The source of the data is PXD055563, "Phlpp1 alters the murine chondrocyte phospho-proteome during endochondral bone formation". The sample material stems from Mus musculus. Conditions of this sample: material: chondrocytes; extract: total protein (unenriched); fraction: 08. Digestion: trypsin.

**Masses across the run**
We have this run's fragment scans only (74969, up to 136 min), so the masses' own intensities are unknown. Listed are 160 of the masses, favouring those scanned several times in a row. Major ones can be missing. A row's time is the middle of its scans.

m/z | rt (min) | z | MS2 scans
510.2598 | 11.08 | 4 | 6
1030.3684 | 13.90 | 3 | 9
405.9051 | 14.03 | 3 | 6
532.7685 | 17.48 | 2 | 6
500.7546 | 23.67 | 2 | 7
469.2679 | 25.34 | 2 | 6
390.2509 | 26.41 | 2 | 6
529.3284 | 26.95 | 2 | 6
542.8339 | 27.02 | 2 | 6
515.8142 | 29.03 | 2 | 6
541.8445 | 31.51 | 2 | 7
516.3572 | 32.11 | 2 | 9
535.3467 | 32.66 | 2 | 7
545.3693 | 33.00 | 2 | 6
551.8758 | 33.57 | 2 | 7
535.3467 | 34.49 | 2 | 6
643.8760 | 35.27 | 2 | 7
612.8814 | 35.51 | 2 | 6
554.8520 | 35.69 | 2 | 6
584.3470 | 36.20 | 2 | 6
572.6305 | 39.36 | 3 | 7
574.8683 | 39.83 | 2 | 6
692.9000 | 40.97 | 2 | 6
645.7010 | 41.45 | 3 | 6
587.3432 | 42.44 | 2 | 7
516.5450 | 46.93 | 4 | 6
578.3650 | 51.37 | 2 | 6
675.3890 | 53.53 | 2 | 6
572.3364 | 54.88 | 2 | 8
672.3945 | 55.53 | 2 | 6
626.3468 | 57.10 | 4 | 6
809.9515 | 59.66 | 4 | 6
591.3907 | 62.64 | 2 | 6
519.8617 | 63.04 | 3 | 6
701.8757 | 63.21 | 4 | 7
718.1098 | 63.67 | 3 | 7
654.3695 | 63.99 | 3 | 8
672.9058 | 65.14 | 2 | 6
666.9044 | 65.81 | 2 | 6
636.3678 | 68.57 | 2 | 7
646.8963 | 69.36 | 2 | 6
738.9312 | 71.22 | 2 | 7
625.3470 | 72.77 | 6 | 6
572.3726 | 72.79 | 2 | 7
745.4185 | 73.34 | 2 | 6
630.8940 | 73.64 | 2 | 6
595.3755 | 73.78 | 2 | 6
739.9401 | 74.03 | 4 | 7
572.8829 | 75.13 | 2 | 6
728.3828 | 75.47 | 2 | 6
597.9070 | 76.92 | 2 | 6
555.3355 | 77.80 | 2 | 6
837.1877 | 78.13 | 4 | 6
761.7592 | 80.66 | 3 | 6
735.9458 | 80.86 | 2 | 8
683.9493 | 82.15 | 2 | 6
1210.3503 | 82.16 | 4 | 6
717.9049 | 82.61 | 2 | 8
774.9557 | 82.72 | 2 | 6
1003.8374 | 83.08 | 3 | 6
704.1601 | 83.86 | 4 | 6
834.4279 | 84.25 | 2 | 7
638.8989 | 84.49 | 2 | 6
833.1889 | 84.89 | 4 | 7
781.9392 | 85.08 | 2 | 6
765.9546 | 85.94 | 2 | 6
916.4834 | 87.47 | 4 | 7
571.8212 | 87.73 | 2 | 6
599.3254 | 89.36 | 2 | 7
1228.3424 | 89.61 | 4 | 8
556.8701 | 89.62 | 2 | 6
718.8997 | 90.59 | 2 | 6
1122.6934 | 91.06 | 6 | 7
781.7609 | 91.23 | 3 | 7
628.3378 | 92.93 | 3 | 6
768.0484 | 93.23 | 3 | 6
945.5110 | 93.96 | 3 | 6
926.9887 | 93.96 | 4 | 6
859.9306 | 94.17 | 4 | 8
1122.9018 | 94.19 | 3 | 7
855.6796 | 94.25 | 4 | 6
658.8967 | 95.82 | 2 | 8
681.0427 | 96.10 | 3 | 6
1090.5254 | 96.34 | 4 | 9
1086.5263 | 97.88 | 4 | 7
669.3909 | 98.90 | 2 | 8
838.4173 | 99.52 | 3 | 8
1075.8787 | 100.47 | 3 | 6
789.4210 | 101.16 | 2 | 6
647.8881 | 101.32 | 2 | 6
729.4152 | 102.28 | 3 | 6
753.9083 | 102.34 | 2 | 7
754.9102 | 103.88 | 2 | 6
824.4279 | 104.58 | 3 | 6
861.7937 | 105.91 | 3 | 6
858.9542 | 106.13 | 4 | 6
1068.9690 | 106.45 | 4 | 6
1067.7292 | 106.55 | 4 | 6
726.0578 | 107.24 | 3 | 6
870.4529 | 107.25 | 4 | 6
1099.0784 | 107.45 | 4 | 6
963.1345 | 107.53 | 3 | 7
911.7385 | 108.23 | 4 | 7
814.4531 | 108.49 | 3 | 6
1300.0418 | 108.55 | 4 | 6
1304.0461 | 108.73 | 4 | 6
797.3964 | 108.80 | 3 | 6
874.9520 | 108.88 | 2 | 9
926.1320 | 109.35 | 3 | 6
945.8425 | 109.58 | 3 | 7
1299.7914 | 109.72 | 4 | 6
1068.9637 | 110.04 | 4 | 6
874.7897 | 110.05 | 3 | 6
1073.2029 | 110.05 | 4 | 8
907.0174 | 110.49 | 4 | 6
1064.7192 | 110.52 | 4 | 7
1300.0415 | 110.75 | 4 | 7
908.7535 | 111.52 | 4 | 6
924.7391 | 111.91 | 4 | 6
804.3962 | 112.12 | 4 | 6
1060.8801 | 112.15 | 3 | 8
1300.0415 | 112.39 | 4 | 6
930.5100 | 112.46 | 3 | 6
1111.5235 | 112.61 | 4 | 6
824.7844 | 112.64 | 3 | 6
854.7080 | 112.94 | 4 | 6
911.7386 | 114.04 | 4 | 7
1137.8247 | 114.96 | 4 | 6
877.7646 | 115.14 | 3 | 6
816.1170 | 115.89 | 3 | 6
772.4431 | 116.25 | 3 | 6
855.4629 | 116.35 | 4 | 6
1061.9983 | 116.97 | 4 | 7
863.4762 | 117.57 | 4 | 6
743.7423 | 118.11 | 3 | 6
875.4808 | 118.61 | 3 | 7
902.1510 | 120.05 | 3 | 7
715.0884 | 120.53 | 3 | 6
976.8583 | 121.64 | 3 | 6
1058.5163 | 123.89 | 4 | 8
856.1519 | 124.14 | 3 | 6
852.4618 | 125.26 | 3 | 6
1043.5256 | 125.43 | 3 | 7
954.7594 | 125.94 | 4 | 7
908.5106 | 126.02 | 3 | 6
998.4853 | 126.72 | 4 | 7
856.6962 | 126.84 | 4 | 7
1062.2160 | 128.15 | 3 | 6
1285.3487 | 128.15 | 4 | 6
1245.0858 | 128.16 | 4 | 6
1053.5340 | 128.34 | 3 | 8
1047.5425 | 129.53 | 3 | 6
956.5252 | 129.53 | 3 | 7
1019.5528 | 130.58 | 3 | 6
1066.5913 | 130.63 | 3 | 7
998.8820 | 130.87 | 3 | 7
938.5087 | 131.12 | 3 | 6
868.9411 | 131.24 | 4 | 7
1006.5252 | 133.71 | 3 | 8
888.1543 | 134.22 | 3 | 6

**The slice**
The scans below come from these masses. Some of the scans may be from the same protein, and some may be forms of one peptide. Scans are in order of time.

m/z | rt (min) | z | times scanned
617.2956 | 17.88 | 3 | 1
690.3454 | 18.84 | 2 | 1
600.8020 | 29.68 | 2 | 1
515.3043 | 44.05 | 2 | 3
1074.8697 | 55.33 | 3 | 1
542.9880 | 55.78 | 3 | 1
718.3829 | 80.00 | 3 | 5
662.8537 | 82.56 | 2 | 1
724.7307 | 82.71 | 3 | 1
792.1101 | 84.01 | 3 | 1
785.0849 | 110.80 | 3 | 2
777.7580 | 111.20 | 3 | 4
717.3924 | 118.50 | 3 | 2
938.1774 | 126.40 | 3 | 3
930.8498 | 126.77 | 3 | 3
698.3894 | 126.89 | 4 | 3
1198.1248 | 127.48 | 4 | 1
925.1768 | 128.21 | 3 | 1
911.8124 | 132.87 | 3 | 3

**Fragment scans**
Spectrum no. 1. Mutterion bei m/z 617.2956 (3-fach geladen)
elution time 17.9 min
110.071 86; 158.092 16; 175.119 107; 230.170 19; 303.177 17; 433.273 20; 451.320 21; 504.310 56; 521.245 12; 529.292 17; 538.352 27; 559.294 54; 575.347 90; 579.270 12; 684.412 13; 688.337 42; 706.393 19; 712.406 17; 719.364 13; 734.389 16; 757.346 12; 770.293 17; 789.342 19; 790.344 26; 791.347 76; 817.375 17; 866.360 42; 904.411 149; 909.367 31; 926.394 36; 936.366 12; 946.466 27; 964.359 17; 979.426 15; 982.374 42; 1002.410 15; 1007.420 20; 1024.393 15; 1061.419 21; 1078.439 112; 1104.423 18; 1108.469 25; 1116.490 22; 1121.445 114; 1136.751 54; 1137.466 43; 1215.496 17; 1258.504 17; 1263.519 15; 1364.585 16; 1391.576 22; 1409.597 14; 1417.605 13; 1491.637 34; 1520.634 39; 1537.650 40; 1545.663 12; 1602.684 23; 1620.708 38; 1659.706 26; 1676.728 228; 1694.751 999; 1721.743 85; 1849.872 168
Possible sequences: {"(tmtpro)-GAAAHPDSEEQQQR and a sodium ion in place of a proton (+21.982 Da), position not fixed by the fragments": "very likely, 90%"}
Source protein: Talin-1 (Tln1, P26039)
Peak annotations: 110.071 Imm-H; 158.092 y1-17; 175.119 y1; 303.177 y2; 433.273 b2; 504.310 b3; 559.294 y4; 575.347 b4; 684.412 a5; 688.337 y5; 712.406 b5; 817.375 y6; 904.411 y7; 946.466 b7; 1024.393 y8-17; 1121.445 y9-17; 1258.504 y10-17; 1417.605 y12; 1849.872 precursor

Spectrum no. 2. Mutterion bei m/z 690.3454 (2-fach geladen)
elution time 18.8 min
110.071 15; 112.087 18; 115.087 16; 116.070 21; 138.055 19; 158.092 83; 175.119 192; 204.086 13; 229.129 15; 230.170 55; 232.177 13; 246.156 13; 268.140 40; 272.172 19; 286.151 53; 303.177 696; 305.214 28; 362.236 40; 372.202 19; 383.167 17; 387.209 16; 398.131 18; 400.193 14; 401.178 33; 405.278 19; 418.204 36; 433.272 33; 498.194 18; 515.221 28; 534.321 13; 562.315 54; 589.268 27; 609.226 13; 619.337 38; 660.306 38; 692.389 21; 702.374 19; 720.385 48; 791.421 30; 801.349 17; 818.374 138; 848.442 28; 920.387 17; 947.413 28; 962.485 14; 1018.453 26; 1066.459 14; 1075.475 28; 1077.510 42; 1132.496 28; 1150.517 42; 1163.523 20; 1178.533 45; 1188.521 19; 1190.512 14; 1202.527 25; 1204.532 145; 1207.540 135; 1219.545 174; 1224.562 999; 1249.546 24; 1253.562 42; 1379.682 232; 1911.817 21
Possible sequences: {"(tmtpro)-GAEGTAGNDGAR": "near certain, 99%"}
Source protein: Collagen alpha-2(V) chain (Col5a2, Q3U962)
Peak annotations: 112.087 Imm-R-17; 158.092 y1-17; 175.119 y1; 229.129 y2-17; 246.156 y2; 286.151 y3-17; 303.177 y3; 305.214 tag ion; 362.236 b1; 400.193 y4-18; 401.178 y4-17; 405.278 a2; 418.204 y4; 433.272 b2; 515.221 y5-17; 534.321 a3; 562.315 b3; 589.268 y6; 619.337 b4; 660.306 y7; 692.389 a5; 702.374 b5-18; 720.385 b5; 791.421 b6; 801.349 y9-17; 818.374 y9; 848.442 b7; 947.413 y10; 962.485 b8; 1018.453 y11; 1077.510 b9; 1379.682 precursor

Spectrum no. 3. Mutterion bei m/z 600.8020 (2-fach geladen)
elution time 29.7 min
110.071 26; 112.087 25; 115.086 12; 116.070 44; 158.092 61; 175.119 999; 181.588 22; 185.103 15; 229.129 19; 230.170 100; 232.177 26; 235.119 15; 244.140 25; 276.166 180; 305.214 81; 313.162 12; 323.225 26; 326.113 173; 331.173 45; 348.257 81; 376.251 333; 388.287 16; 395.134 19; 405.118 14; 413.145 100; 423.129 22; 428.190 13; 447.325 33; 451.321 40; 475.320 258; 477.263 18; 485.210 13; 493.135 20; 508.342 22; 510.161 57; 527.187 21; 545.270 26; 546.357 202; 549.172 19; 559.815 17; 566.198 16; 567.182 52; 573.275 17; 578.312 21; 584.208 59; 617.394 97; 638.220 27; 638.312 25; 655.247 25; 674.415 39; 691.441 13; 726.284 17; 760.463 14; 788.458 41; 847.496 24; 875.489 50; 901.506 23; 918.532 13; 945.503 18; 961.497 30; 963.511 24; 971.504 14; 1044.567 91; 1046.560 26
Possible sequences: {"(tmtpro)-AVAAGNSC(triox)R": "very likely, 90%"}
Source protein: Talin-1 (Tln1, P26039) (or a close relative)
Peak annotations: 112.087 Imm-R-17; 158.092 y1-17; 175.119 y1; 305.214 tag ion; 326.113 y2; 348.257 a1; 376.251 b1; 395.134 y3-18; 413.145 y3; 447.325 a2; 475.320 b2; 510.161 y4-17; 527.187 y4; 546.357 b3; 566.198 y5-18; 567.182 y5-17; 584.208 y5; 617.394 b4; 638.220 y6-17; 655.247 y6; 674.415 b5; 726.284 y7; 760.463 a6; 788.458 b6; 847.496 a7; 875.489 b7

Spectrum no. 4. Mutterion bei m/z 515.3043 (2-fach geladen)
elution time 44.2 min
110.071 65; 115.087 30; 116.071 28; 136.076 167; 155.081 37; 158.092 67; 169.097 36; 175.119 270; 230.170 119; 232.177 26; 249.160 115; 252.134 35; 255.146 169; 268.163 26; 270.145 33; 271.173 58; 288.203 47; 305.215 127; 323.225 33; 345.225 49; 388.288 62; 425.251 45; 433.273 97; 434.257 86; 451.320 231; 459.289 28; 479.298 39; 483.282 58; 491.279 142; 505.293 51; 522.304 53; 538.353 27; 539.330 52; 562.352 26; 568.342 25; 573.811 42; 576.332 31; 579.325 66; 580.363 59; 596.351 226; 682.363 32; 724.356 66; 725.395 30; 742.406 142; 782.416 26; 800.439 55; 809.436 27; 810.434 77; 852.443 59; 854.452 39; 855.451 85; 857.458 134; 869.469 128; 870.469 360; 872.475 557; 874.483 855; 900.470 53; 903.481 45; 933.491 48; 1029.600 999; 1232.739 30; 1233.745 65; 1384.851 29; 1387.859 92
Possible sequences: {"(tmtpro)-EGPPGLR": "near certain, 99%"}
Source protein: Collagen alpha-2(V) chain (Col5a2, Q3U962)
Peak annotations: 158.092 y1-17; 175.119 y1; 271.173 y2-17; 288.203 y2; 305.215 tag ion; 345.225 y3; 425.251 y4-17; 434.257 b1; 491.279 b2; 522.304 y5-17; 539.330 y5; 579.325 y6-17; 596.351 y6; 742.406 b5; 1029.600 precursor

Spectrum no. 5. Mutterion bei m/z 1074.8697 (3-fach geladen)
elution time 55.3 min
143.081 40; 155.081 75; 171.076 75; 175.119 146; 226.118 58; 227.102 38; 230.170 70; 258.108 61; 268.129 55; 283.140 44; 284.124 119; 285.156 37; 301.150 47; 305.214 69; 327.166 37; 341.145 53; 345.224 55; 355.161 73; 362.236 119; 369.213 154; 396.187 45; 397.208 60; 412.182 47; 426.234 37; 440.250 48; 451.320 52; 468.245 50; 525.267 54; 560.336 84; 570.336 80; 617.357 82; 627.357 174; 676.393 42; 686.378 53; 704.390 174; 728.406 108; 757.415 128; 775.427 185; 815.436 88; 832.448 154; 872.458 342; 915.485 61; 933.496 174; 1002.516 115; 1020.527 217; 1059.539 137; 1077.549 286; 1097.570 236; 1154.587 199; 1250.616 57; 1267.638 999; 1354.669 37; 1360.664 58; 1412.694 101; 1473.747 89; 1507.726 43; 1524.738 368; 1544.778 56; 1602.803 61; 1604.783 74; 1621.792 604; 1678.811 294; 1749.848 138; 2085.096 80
Possible sequences: {"(tmtpro)-GPTGSAGTSGP(ox)P(ox)GLAGPP(ox)GSP(ox)GPQGSTGPQGIR": "likely, 75%"}
Source protein: Collagen alpha-2(V) chain (Col5a2, Q3U962), if the peptide is right
Peak annotations: 143.081 int. GP(ox)-28; 155.081 int. GP; 171.076 int. GP(ox); 175.119 y1; 226.118 int. PQ; 227.102 int. P(ox)P(ox); 258.108 int. SGP(ox); 268.129 int. GPP(ox); 283.140 int. GPQ; 284.124 int. GP(ox)P(ox); 305.214 tag ion; 341.145 int. GP(ox)P(ox)G; 345.224 y3; 355.161 int. PP(ox)GS; 362.236 b1; 396.187 int. P(ox)GPQ; 397.208 int. P(ox)P(ox)GL; 468.245 int. P(ox)P(ox)GLA; 525.267 int. P(ox)P(ox)GLAG; 560.336 b3; 570.336 y5; 617.357 b4; 627.357 y6; 676.393 a5; 686.378 b5-18; 704.390 b5; 728.406 y7; 757.415 b6-18; 775.427 b6; 815.436 y8; 832.448 b7; 872.458 y9; 915.485 b8-18; 933.496 b8; 1002.516 b9-18; 1020.527 b9; 1059.539 b10-18; 1077.549 b10; 1097.570 y11; 1154.587 y12; 1250.616 y13-17; 1267.638 y13; 1354.669 y14; 1360.664 b13; 1473.747 b14; 1507.726 y16-17; 1524.738 y16; 1544.778 b15; 1621.792 y17; 1678.811 y18; 1749.848 y19

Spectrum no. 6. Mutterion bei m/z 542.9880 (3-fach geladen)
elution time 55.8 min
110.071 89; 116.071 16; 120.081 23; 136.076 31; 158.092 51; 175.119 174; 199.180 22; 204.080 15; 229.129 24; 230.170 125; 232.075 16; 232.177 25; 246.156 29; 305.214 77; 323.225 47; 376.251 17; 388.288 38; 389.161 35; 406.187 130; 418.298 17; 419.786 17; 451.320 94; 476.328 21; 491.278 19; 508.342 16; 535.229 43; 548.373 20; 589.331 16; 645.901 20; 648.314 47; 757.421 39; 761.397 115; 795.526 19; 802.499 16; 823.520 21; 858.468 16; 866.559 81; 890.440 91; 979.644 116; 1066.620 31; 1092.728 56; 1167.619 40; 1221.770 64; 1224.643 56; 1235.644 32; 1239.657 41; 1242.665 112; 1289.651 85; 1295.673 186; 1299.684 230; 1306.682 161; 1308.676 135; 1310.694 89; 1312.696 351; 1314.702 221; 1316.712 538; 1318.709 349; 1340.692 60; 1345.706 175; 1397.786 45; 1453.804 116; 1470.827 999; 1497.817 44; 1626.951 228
Possible sequences: {"(tmtpro)-K(tmtpro)ELIEC(cam)AR": "near certain, 99%"}
Source protein: Talin-1 (Tln1, P26039)
Peak annotations: 158.092 y1-17; 175.119 y1; 229.129 y2-17; 246.156 y2; 305.214 tag ion; 389.161 y3-17; 406.187 y3; 535.229 y4; 648.314 y5; 761.397 y6; 866.559 b2; 890.440 y7; 979.644 b3; 1092.728 b4; 1221.770 b5; 1626.951 precursor

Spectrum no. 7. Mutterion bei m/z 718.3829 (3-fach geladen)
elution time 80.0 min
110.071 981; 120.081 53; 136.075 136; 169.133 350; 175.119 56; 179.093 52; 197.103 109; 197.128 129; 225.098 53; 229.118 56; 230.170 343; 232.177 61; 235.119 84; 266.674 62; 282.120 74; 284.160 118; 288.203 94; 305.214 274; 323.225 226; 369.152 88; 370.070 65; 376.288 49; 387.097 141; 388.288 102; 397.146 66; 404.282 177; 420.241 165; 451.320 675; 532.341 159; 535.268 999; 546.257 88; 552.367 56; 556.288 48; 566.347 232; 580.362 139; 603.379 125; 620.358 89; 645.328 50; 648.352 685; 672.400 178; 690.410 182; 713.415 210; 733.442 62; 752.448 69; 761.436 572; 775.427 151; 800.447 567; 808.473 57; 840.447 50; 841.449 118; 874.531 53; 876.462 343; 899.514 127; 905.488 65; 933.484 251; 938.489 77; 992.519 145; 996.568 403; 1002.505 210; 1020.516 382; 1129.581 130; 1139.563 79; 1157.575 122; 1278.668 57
Possible sequences: {"(tmtpro)-DDILN(deam)GSHPVSFDK(tmtpro)": "near certain, 99%"}
Source protein: Talin-1 (Tln1, P26039)
Peak annotations: 110.071 Imm-H; 120.081 Imm-F; 169.133 int. PV-28; 197.103 int. SH-28; 197.128 int. PV; 225.098 int. SH; 229.118 int. DI; 235.119 int. HP; 282.120 int. GSH; 284.160 int. PVS; 305.214 tag ion; 397.146 int. N(deam)GSH; 420.241 b1; 451.320 y1; 535.268 b2; 546.257 int. PVSFD; 566.347 y2; 620.358 a3; 648.352 b3; 713.415 y3; 733.442 a4; 761.436 b4; 800.447 y4; 876.462 b5; 899.514 y5; 905.488 a6; 933.484 b6; 992.519 a7; 996.568 y6; 1002.505 b7-18; 1020.516 b7; 1129.581 a8; 1139.563 b8-18; 1157.575 b8

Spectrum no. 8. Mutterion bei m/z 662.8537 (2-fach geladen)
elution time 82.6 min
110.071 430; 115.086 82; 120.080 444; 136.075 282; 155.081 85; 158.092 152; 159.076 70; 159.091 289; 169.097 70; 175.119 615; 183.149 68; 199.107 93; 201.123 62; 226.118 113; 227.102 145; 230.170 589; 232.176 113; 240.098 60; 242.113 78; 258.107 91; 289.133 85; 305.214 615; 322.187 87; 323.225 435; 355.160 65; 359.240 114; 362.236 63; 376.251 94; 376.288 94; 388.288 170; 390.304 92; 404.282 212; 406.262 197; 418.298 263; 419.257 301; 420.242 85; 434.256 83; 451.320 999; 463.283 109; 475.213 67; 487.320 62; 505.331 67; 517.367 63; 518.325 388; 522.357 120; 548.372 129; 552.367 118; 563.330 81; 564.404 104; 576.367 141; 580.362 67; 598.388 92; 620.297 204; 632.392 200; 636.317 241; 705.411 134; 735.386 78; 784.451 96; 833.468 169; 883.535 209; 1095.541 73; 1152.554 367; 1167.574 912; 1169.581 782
Possible sequences: {"(tmtpro)-GTLEQWMR": "near certain, 99%"}
Source protein: Interferon-induced, double-stranded RNA-activated protein kinase (Eif2ak2, Q03963)
Peak annotations: 158.092 y1-17; 159.091 Imm-W; 175.119 y1; 289.133 y2-17; 305.214 tag ion; 362.236 b1; 463.283 b2; 475.213 y3-17; 548.372 a3; 576.367 b3; 620.297 y4; 705.411 b4; 833.468 b5

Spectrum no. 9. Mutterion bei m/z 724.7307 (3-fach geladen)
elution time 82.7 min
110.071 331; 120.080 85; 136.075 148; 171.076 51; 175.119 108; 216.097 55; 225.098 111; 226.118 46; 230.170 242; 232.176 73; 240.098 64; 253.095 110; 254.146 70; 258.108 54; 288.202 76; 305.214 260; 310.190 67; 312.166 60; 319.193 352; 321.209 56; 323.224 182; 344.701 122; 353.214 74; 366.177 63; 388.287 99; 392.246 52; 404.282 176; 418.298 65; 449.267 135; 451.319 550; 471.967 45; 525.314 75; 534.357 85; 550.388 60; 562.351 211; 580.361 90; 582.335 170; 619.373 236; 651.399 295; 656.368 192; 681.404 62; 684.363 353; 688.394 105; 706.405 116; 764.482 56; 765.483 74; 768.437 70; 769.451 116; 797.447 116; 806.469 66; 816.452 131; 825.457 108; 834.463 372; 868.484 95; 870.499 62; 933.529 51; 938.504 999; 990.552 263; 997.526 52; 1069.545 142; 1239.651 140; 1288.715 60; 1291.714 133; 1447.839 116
Possible sequences: {"(tmtpro)-SGLGSQVGLMP(ox)GSVGPVGPR": "likely, 75%", "(tmtpro)-SGLGSQVGLM(ox)PGSVGPVGPR": "long shot, 25%"}
Localization is not certain.
Source protein: Collagen alpha-2(V) chain (Col5a2, Q3U962)
Peak annotations, taking the likeliest candidate: 175.119 y1; 240.098 int. P(ox)GS-18; 258.108 int. P(ox)GS; 305.214 tag ion; 312.166 y3-17; 392.246 b1; 449.267 b2; 525.314 y5; 534.357 a3; 562.351 b3; 582.335 y6; 619.373 b4; 681.404 y7; 688.394 b5-18; 706.405 b5; 768.437 y8; 806.469 a6; 816.452 b6-18; 825.457 y9; 834.463 b6; 933.529 b7; 938.504 y10; 990.552 b8; 1069.545 y11; 1239.651 y13

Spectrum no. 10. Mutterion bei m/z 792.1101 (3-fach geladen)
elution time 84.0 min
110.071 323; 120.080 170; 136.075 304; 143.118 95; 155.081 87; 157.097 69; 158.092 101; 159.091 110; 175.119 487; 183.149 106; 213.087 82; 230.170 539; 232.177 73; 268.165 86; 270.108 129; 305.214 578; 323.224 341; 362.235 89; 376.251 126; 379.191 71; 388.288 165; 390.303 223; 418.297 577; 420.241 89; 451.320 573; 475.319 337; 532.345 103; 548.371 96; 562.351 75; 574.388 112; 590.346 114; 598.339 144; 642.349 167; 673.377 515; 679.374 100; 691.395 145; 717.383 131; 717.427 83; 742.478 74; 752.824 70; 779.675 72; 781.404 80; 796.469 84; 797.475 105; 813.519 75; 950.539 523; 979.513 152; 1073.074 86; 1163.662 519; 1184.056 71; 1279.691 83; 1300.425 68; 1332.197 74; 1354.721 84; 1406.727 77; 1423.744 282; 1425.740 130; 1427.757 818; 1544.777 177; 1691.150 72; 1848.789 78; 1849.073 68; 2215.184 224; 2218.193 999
Possible sequences: {"(tmtpro)-LGPLGAPGEDGRPGPPGSIGIR": "very likely, 90%"}
Source protein: Collagen alpha-2(V) chain (Col5a2, Q3U962)
Peak annotations: 158.092 y1-17; 175.119 y1; 268.165 int. GPL; 305.214 tag ion; 390.303 a1; 418.297 b1; 475.319 b2; 742.478 b5; 781.404 y16^2+; 796.469 y8; 813.519 b6; 950.539 y10; 1163.662 y12; 1544.777 y16-17

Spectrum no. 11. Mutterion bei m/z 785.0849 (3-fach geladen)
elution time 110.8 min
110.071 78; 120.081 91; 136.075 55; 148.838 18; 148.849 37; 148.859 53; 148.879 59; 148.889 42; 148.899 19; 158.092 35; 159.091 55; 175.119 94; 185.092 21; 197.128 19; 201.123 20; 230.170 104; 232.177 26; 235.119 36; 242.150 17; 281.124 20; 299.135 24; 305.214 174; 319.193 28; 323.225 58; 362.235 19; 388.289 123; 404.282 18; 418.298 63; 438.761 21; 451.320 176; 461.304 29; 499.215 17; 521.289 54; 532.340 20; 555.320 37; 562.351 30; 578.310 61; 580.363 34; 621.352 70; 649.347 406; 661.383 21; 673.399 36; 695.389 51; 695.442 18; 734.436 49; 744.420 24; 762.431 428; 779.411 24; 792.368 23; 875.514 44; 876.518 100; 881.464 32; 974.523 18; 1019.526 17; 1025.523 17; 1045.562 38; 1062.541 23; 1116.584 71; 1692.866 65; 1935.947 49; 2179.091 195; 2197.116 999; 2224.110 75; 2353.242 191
Possible sequences: unidentified

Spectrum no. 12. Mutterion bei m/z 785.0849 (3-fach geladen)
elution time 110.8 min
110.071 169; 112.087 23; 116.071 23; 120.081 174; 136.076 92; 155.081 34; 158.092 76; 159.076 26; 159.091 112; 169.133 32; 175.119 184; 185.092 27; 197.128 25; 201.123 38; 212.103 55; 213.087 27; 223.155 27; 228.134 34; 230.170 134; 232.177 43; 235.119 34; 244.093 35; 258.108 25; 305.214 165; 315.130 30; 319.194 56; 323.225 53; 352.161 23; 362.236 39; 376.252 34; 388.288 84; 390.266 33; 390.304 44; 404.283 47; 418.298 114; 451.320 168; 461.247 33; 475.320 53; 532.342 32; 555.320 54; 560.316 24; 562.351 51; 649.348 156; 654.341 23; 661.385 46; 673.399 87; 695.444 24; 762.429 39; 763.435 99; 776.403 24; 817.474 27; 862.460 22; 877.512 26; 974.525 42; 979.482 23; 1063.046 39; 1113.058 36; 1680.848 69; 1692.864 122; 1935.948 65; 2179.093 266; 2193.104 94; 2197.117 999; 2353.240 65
Possible sequences: {"(tmtpro)-LNEAAAGLNQAATELVQASR + a sodium ion in place of a proton (+21.982 Da) (site open)": "toss-up, 40%"}
Source protein: Talin-1 (Tln1, P26039), if the peptide is right
Peak annotations: 112.087 Imm-R-17; 158.092 y1-17; 175.119 y1; 305.214 tag ion; 315.130 int. NEA; 390.304 a1; 418.298 b1; 461.247 y4; 532.342 b2; 560.316 y5; 661.385 b3; 673.399 y6; 979.482 y9-17; 1680.848 b14; 1692.864 y17; 1935.948 y19; 2353.240 precursor

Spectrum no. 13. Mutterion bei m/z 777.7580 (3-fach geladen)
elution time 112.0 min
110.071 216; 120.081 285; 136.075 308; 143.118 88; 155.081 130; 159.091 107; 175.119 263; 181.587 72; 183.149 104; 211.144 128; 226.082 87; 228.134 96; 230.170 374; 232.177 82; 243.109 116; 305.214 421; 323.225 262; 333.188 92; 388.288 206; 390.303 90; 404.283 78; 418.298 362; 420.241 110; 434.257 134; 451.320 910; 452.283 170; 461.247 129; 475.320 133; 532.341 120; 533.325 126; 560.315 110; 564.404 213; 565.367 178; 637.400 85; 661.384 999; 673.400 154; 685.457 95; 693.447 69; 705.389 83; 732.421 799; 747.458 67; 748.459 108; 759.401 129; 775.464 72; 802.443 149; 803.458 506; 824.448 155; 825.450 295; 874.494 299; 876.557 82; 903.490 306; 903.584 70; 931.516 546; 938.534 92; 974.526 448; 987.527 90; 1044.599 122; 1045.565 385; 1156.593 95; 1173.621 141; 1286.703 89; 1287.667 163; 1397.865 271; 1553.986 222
Possible sequences: {"(tmtpro)-LNEAAAGLNQAATELVQASR": "near certain, 99%"}
Source protein: Talin-1 (Tln1, P26039)
Peak annotations: 175.119 y1; 228.134 int. LN; 243.109 int. NQ; 305.214 tag ion; 333.188 y3; 390.303 a1; 418.298 b1; 461.247 y4; 532.341 b2; 560.315 y5; 661.384 b3; 673.400 y6; 732.421 b4; 775.464 a5; 802.443 y7; 803.458 b5; 874.494 b6; 903.490 y8; 931.516 b7; 974.526 y9; 1044.599 b8; 1045.565 y10; 1156.593 y11-17; 1173.621 y11; 1286.703 b10; 1287.667 y12

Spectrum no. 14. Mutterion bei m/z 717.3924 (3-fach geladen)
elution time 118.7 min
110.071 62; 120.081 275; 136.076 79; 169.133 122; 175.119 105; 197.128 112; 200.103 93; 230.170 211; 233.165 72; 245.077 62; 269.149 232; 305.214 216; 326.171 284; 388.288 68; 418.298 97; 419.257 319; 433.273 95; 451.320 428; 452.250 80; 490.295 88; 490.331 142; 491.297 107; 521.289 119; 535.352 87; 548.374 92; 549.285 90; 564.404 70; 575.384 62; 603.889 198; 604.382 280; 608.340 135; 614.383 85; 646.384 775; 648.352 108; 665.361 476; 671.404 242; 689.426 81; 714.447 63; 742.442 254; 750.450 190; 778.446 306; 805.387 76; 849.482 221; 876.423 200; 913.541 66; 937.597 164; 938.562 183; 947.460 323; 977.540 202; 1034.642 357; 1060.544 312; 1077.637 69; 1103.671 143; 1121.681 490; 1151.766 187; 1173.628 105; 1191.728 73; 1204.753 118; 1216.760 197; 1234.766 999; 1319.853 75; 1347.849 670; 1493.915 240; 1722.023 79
Possible sequences: {"(tmtpro)-M(ox)VGGIAQIIAAQEEMLR": "near certain, 99%"}
Source protein: Talin-1 (Tln1, P26039)
Peak annotations: 175.119 y1; 305.214 tag ion; 452.250 b1; 608.340 b3; 665.361 b4; 714.447 b5-64; 750.450 a5; 778.446 b5; 805.387 y6; 849.482 b6; 876.423 y7; 913.541 b7-64; 947.460 y8; 977.540 b7; 1060.544 y9; 1173.628 y10

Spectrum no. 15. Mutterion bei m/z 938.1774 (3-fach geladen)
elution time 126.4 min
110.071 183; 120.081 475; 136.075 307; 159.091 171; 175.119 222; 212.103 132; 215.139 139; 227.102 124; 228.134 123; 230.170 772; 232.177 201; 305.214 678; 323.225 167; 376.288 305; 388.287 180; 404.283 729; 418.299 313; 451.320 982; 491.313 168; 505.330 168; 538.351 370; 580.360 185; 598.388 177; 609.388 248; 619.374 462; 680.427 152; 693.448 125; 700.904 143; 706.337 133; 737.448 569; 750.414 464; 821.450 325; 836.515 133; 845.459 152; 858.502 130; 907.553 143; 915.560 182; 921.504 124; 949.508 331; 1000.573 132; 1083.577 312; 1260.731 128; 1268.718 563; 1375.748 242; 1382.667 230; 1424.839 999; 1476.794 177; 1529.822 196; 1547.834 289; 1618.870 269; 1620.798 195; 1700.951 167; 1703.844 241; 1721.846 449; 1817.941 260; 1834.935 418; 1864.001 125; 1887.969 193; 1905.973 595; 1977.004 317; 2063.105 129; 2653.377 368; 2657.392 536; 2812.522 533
Possible sequences: {"(tmtpro)-VSQMAQYFEPLTLAAVGAASK(tmtpro) with a sodium ion in place of a proton (+21.982 Da) (unlocalised)": "very likely, 90%"}
Source protein: Talin-1 (Tln1, P26039)
Peak annotations: 120.081 Imm-F; 136.075 Imm-Y; 215.139 int. LT; 228.134 int. AVG; 305.214 tag ion; 376.288 a1; 404.283 b1; 451.320 y1; 491.313 b2; 538.351 y2; 609.388 y3; 619.374 b3; 680.427 y4; 737.448 y5; 750.414 b4; 821.450 b5; 836.515 y6; 907.553 y7; 949.508 b6; 1620.798 b11; 1700.951 y14; 1703.844 b12-18; 1721.846 b12; 1834.935 b13; 1864.001 y15; 1887.969 b14-18; 1905.973 b14; 1977.004 b15; 2063.105 y17; 2812.522 precursor

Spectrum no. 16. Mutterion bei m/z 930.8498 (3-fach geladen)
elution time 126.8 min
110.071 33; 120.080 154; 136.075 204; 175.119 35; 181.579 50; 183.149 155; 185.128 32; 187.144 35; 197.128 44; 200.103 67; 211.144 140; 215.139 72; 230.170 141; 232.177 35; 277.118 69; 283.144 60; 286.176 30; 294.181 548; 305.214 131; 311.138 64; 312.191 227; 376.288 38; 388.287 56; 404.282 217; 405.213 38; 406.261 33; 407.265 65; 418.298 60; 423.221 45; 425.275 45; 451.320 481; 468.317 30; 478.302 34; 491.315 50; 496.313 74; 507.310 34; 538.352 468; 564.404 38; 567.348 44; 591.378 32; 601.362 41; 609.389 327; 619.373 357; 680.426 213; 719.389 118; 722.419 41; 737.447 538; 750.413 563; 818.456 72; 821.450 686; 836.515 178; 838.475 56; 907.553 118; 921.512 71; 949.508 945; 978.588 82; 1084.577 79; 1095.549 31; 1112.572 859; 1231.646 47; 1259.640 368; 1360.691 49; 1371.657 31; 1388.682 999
Relative to scan 15, this peptide measures about 21.98 Da lighter. Recurring here: that scan's b6, y1, y2, y3, y4, y5, y6 and y7.
Possible sequences: {"(tmtpro)-VSQMAQYFEPLTLAAVGAASK(tmtpro)": "near certain, 99%"}
Source protein: Talin-1 (Tln1, P26039)
Peak annotations: 120.080 Imm-F; 136.075 Imm-Y; 183.149 int. PL-28; 185.128 int. LA; 187.144 int. LT-28; 197.128 int. LT-18; 200.103 int. AQ; 211.144 int. PL; 215.139 int. LT; 277.118 int. FE; 283.144 int. YF-28; 286.176 int. TLA; 294.181 int. PLT-18; 305.214 tag ion; 311.138 int. YF; 312.191 int. PLT; 376.288 a1; 404.282 b1; 425.275 int. PLTL; 451.320 y1; 491.315 b2; 496.313 int. PLTLA; 538.352 y2; 567.348 int. PLTLAA; 591.378 a3; 601.362 b3-18; 609.389 y3; 619.373 b3; 680.426 y4; 722.419 a4; 737.447 y5; 750.413 b4; 821.450 b5; 836.515 y6; 907.553 y7; 921.512 y15^2+; 949.508 b6; 978.588 y8; 1084.577 a7; 1095.549 b7-17; 1112.572 b7; 1231.646 a8; 1259.640 b8; 1360.691 a9; 1371.657 b9-17; 1388.682 b9

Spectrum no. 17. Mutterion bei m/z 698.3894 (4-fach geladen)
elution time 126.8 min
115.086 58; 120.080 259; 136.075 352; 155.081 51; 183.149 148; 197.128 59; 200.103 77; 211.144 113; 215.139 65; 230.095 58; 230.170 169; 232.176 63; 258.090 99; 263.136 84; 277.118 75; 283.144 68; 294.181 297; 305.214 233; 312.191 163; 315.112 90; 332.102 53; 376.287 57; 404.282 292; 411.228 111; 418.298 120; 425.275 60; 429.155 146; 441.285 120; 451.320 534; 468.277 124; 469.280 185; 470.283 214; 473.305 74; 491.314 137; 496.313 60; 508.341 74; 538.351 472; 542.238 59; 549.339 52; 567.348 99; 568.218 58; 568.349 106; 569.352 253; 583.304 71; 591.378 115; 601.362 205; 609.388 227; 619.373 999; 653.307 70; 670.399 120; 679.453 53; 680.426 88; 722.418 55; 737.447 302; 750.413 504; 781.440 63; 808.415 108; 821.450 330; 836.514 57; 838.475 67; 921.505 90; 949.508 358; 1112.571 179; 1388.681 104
Same neutral mass as scan 16, at another charge and at about the same time. Recurring here: that scan's b7, b9, y1, y2, y3, y4, y5 and y6.
Possible sequences: {"(tmtpro)-VSQMAQYFEPLTLAAVGAASK(tmtpro)": "near certain, 99%"}
Source protein: Talin-1 (Tln1, P26039)
Peak annotations: 120.080 Imm-F; 136.075 Imm-Y; 183.149 int. PL-28; 197.128 int. LT-18; 200.103 int. AQ; 211.144 int. PL; 215.139 int. LT; 277.118 int. FE; 294.181 int. PLT-18; 305.214 tag ion; 312.191 int. PLT; 376.287 a1; 404.282 b1; 425.275 int. PLTL; 451.320 y1; 473.305 b2-18; 491.314 b2; 496.313 int. PLTLA; 538.351 y2; 567.348 int. PLTLAA; 591.378 a3; 601.362 b3-18; 609.388 y3; 619.373 b3; 680.426 y4; 722.418 a4; 737.447 y5; 750.413 b4; 821.450 b5; 836.514 y6; 949.508 b6; 1112.571 b7; 1388.681 b9

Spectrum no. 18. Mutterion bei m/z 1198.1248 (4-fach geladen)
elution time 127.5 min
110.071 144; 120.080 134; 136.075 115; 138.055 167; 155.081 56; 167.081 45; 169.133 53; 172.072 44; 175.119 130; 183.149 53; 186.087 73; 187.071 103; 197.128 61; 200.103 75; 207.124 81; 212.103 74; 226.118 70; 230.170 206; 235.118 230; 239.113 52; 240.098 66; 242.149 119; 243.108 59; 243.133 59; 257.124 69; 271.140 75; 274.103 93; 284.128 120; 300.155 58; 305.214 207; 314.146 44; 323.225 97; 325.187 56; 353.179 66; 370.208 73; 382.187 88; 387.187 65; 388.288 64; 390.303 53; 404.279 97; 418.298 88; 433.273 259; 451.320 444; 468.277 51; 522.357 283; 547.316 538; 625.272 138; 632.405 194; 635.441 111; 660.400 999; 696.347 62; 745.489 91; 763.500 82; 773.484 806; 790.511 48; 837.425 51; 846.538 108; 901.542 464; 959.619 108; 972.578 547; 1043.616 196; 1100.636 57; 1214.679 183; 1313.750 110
Possible sequences: {"(tmtpro)-QNLLQAAGNVGQASGELLQQIGESDTDPHFQDVLM(ox)QLAK(tmtpro) as its M+1 isotope": "likely, 75%", "(tmtpro)-QNLLQAAGNVGQASGELLQQIGESDTDP(ox)HFQDVLMQLAK(tmtpro) as its M+1 isotope": "long shot, 5%", "(tmtpro)-QNLLQAAGNVGQASGELLQQIGESDTDPH(ox)FQDVLMQLAK(tmtpro) as its M+1 isotope": "long shot, 5%"}
Localization is not certain.
Source protein: Talin-1 (Tln1, P26039)
Peak annotations, taking the likeliest candidate: 110.071 Imm-H; 120.080 Imm-F; 172.072 int. GN; 186.087 int. GQ; 187.071 int. GE; 200.103 int. QA; 207.124 int. PH-28; 235.118 int. PH; 242.149 int. LQ; 243.108 int. AGN; 243.133 int. EL; 257.124 int. QQ; 271.140 int. QAA; 274.103 int. SGE; 300.155 int. GEL; 305.214 tag ion; 314.146 int. AAGN; 370.208 int. LQQ; 382.187 int. PHF; 387.187 int. SGEL; 433.273 b1; 451.320 y1; 522.357 y2; 547.316 b2; 625.272 int. PHFQD; 632.405 a3; 635.441 y3; 660.400 b3; 745.489 y4-18; 763.500 y4; 773.484 b4; 846.538 y5-64; 901.542 b5; 959.619 y6-64; 972.578 b6; 1043.616 b7; 1100.636 b8; 1214.679 b9; 1313.750 b10

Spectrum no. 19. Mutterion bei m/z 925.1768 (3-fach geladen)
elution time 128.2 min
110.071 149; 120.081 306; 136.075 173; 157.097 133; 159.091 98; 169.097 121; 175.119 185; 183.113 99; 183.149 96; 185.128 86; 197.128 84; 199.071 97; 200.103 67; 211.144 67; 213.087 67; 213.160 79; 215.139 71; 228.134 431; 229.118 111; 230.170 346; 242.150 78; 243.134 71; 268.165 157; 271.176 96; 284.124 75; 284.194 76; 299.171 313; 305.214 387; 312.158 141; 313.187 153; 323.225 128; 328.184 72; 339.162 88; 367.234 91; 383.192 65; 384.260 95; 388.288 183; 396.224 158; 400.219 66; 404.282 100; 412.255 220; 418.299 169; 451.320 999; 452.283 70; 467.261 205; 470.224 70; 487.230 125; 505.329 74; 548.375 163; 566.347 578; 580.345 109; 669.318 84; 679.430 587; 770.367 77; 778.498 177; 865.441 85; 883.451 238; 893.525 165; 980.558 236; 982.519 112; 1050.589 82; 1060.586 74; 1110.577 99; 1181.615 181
Possible sequences: {"GVAALTSDPAVQAIVLDTASDVLDK(tmtpro)": "near certain, 99%"}
Source protein: Talin-1 (Tln1, P26039)
Peak annotations: 157.097 b2; 169.097 int. PA; 185.128 int. AL; 197.128 int. LT-18; 200.103 int. QA; 213.087 int. DP; 213.160 int. IV; 215.139 int. LT; 228.134 b3; 229.118 int. LD; 242.150 int. VAA; 268.165 int. PAV; 271.176 a4; 284.124 int. DPA; 284.194 int. AIV; 299.171 b4; 305.214 tag ion; 313.187 int. QAI; 328.184 int. VLD; 383.192 int. DPAV; 384.260 a5; 396.224 int. PAVQ; 412.255 b5; 451.320 y1; 467.261 int. PAVQA; 566.347 y2; 580.345 int. PAVQAI; 679.430 y3; 778.498 y4; 865.441 b10-18; 883.451 b10; 893.525 y5; 980.558 y6; 982.519 b11; 1110.577 b12; 1181.615 b13

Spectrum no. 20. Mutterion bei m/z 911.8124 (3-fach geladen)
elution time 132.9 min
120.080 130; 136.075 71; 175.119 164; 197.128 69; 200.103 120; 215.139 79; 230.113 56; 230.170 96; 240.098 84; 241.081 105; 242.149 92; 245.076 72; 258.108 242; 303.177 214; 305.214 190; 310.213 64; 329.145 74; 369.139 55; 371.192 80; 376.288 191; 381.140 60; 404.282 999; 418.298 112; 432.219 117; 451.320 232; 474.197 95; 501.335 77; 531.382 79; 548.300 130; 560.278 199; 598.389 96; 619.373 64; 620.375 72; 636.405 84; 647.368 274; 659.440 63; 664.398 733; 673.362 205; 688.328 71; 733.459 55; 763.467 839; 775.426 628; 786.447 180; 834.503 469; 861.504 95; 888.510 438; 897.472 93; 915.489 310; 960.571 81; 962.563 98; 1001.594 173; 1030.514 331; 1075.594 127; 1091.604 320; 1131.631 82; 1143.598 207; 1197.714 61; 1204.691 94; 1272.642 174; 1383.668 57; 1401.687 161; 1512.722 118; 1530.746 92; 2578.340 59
Possible sequences: {"(tmtpro)-VPYVAQEIQEEIDELLQEQR": "near certain, 99%"}
Source protein: Amyloid beta precursor like protein 2 (Cdebp, Q61482)
Peak annotations: 136.075 Imm-Y; 175.119 y1; 200.103 int. AQ; 230.113 int. QE-28; 240.098 int. QE-18; 242.149 int. IQ; 245.076 int. DE; 258.108 int. QE; 303.177 y2; 305.214 tag ion; 329.145 int. AQE; 371.192 int. QEI; 376.288 a1; 404.282 b1; 432.219 y3; 501.335 b2; 560.278 y4; 636.405 a3; 664.398 b3; 673.362 y5; 688.328 int. PYVAQE; 763.467 b4; 786.447 y6; 834.503 b5; 897.472 y7-18; 915.489 y7; 962.563 b6; 1030.514 y8; 1091.604 b7; 1143.598 y9; 1204.691 b8; 1272.642 y10; 1383.668 y11-18; 1401.687 y11; 1512.722 y12-17

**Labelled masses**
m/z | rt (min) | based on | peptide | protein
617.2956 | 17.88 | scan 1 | (tmtpro)-GAAAHPDSEEQQQR with a sodium ion in place of a proton (+21.982 Da) (unlocalised) | Tln1
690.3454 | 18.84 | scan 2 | (tmtpro)-GAEGTAGNDGAR | Col5a2
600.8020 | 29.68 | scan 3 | (tmtpro)-AVAAGNSC(triox)R | Tln1 (or a close relative)
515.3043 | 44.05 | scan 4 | (tmtpro)-EGPPGLR | Col5a2
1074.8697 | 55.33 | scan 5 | (tmtpro)-GPTGSAGTSGP(ox)P(ox)GLAGPP(ox)GSP(ox)GPQGSTGPQGIR (uncertain) | Col5a2, if the peptide is right
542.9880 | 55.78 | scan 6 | (tmtpro)-K(tmtpro)ELIEC(cam)AR | Tln1
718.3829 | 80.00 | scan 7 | (tmtpro)-DDILN(deam)GSHPVSFDK(tmtpro) | Tln1
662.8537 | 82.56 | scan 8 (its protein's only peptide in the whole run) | (tmtpro)-GTLEQWMR | Eif2ak2 (rests on one peptide)
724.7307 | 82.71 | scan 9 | (tmtpro)-SGLGSQVGLMP(ox)GSVGPVGPR (site uncertain) | Col5a2
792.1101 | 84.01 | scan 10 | (tmtpro)-LGPLGAPGEDGRPGPPGSIGIR | Col5a2
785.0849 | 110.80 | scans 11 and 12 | (tmtpro)-LNEAAAGLNQAATELVQASR with a sodium ion in place of a proton (+21.982 Da) (unlocalised) (only a guess) | Tln1, if the peptide is right
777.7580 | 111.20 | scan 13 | (tmtpro)-LNEAAAGLNQAATELVQASR | Tln1
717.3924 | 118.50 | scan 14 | (tmtpro)-M(ox)VGGIAQIIAAQEEMLR | Tln1
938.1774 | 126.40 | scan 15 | (tmtpro)-VSQMAQYFEPLTLAAVGAASK(tmtpro) and a sodium ion in place of a proton (+21.982 Da), position not fixed by the fragments | Tln1
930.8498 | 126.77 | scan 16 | (tmtpro)-VSQMAQYFEPLTLAAVGAASK(tmtpro) | Tln1
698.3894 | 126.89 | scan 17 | (tmtpro)-VSQMAQYFEPLTLAAVGAASK(tmtpro) | Tln1
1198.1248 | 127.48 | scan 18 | (tmtpro)-QNLLQAAGNVGQASGELLQQIGESDTDPHFQDVLM(ox)QLAK(tmtpro) as its M+1 isotope (site uncertain) | Tln1
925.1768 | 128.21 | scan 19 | GVAALTSDPAVQAIVLDTASDVLDK(tmtpro) | Tln1
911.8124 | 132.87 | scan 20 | (tmtpro)-VPYVAQEIQEEIDELLQEQR | Cdebp

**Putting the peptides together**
- Scans 1, 3, 6, 7, 13, 14, 15, 16, 17, 18 and 19: 9 peptides of Talin-1 (Tln1, P26039). These scans cover residues 221-234, 635-673, 876-889, 1137-1161, 1242-1261, 1731-1751, 1948-1955, 2189-2197 and 2494-2510 of its 2541 residues. 1 of the peptides could also come from a close relative. Scan 12 may belong here too.
- Scans 2, 4, 9 and 10: 4 peptides of Collagen alpha-2(V) chain (Col5a2, Q3U962). These scans cover residues 200-219, 585-606, 784-795 and 936-942 of its 1497 residues. Scan 5 may belong here too.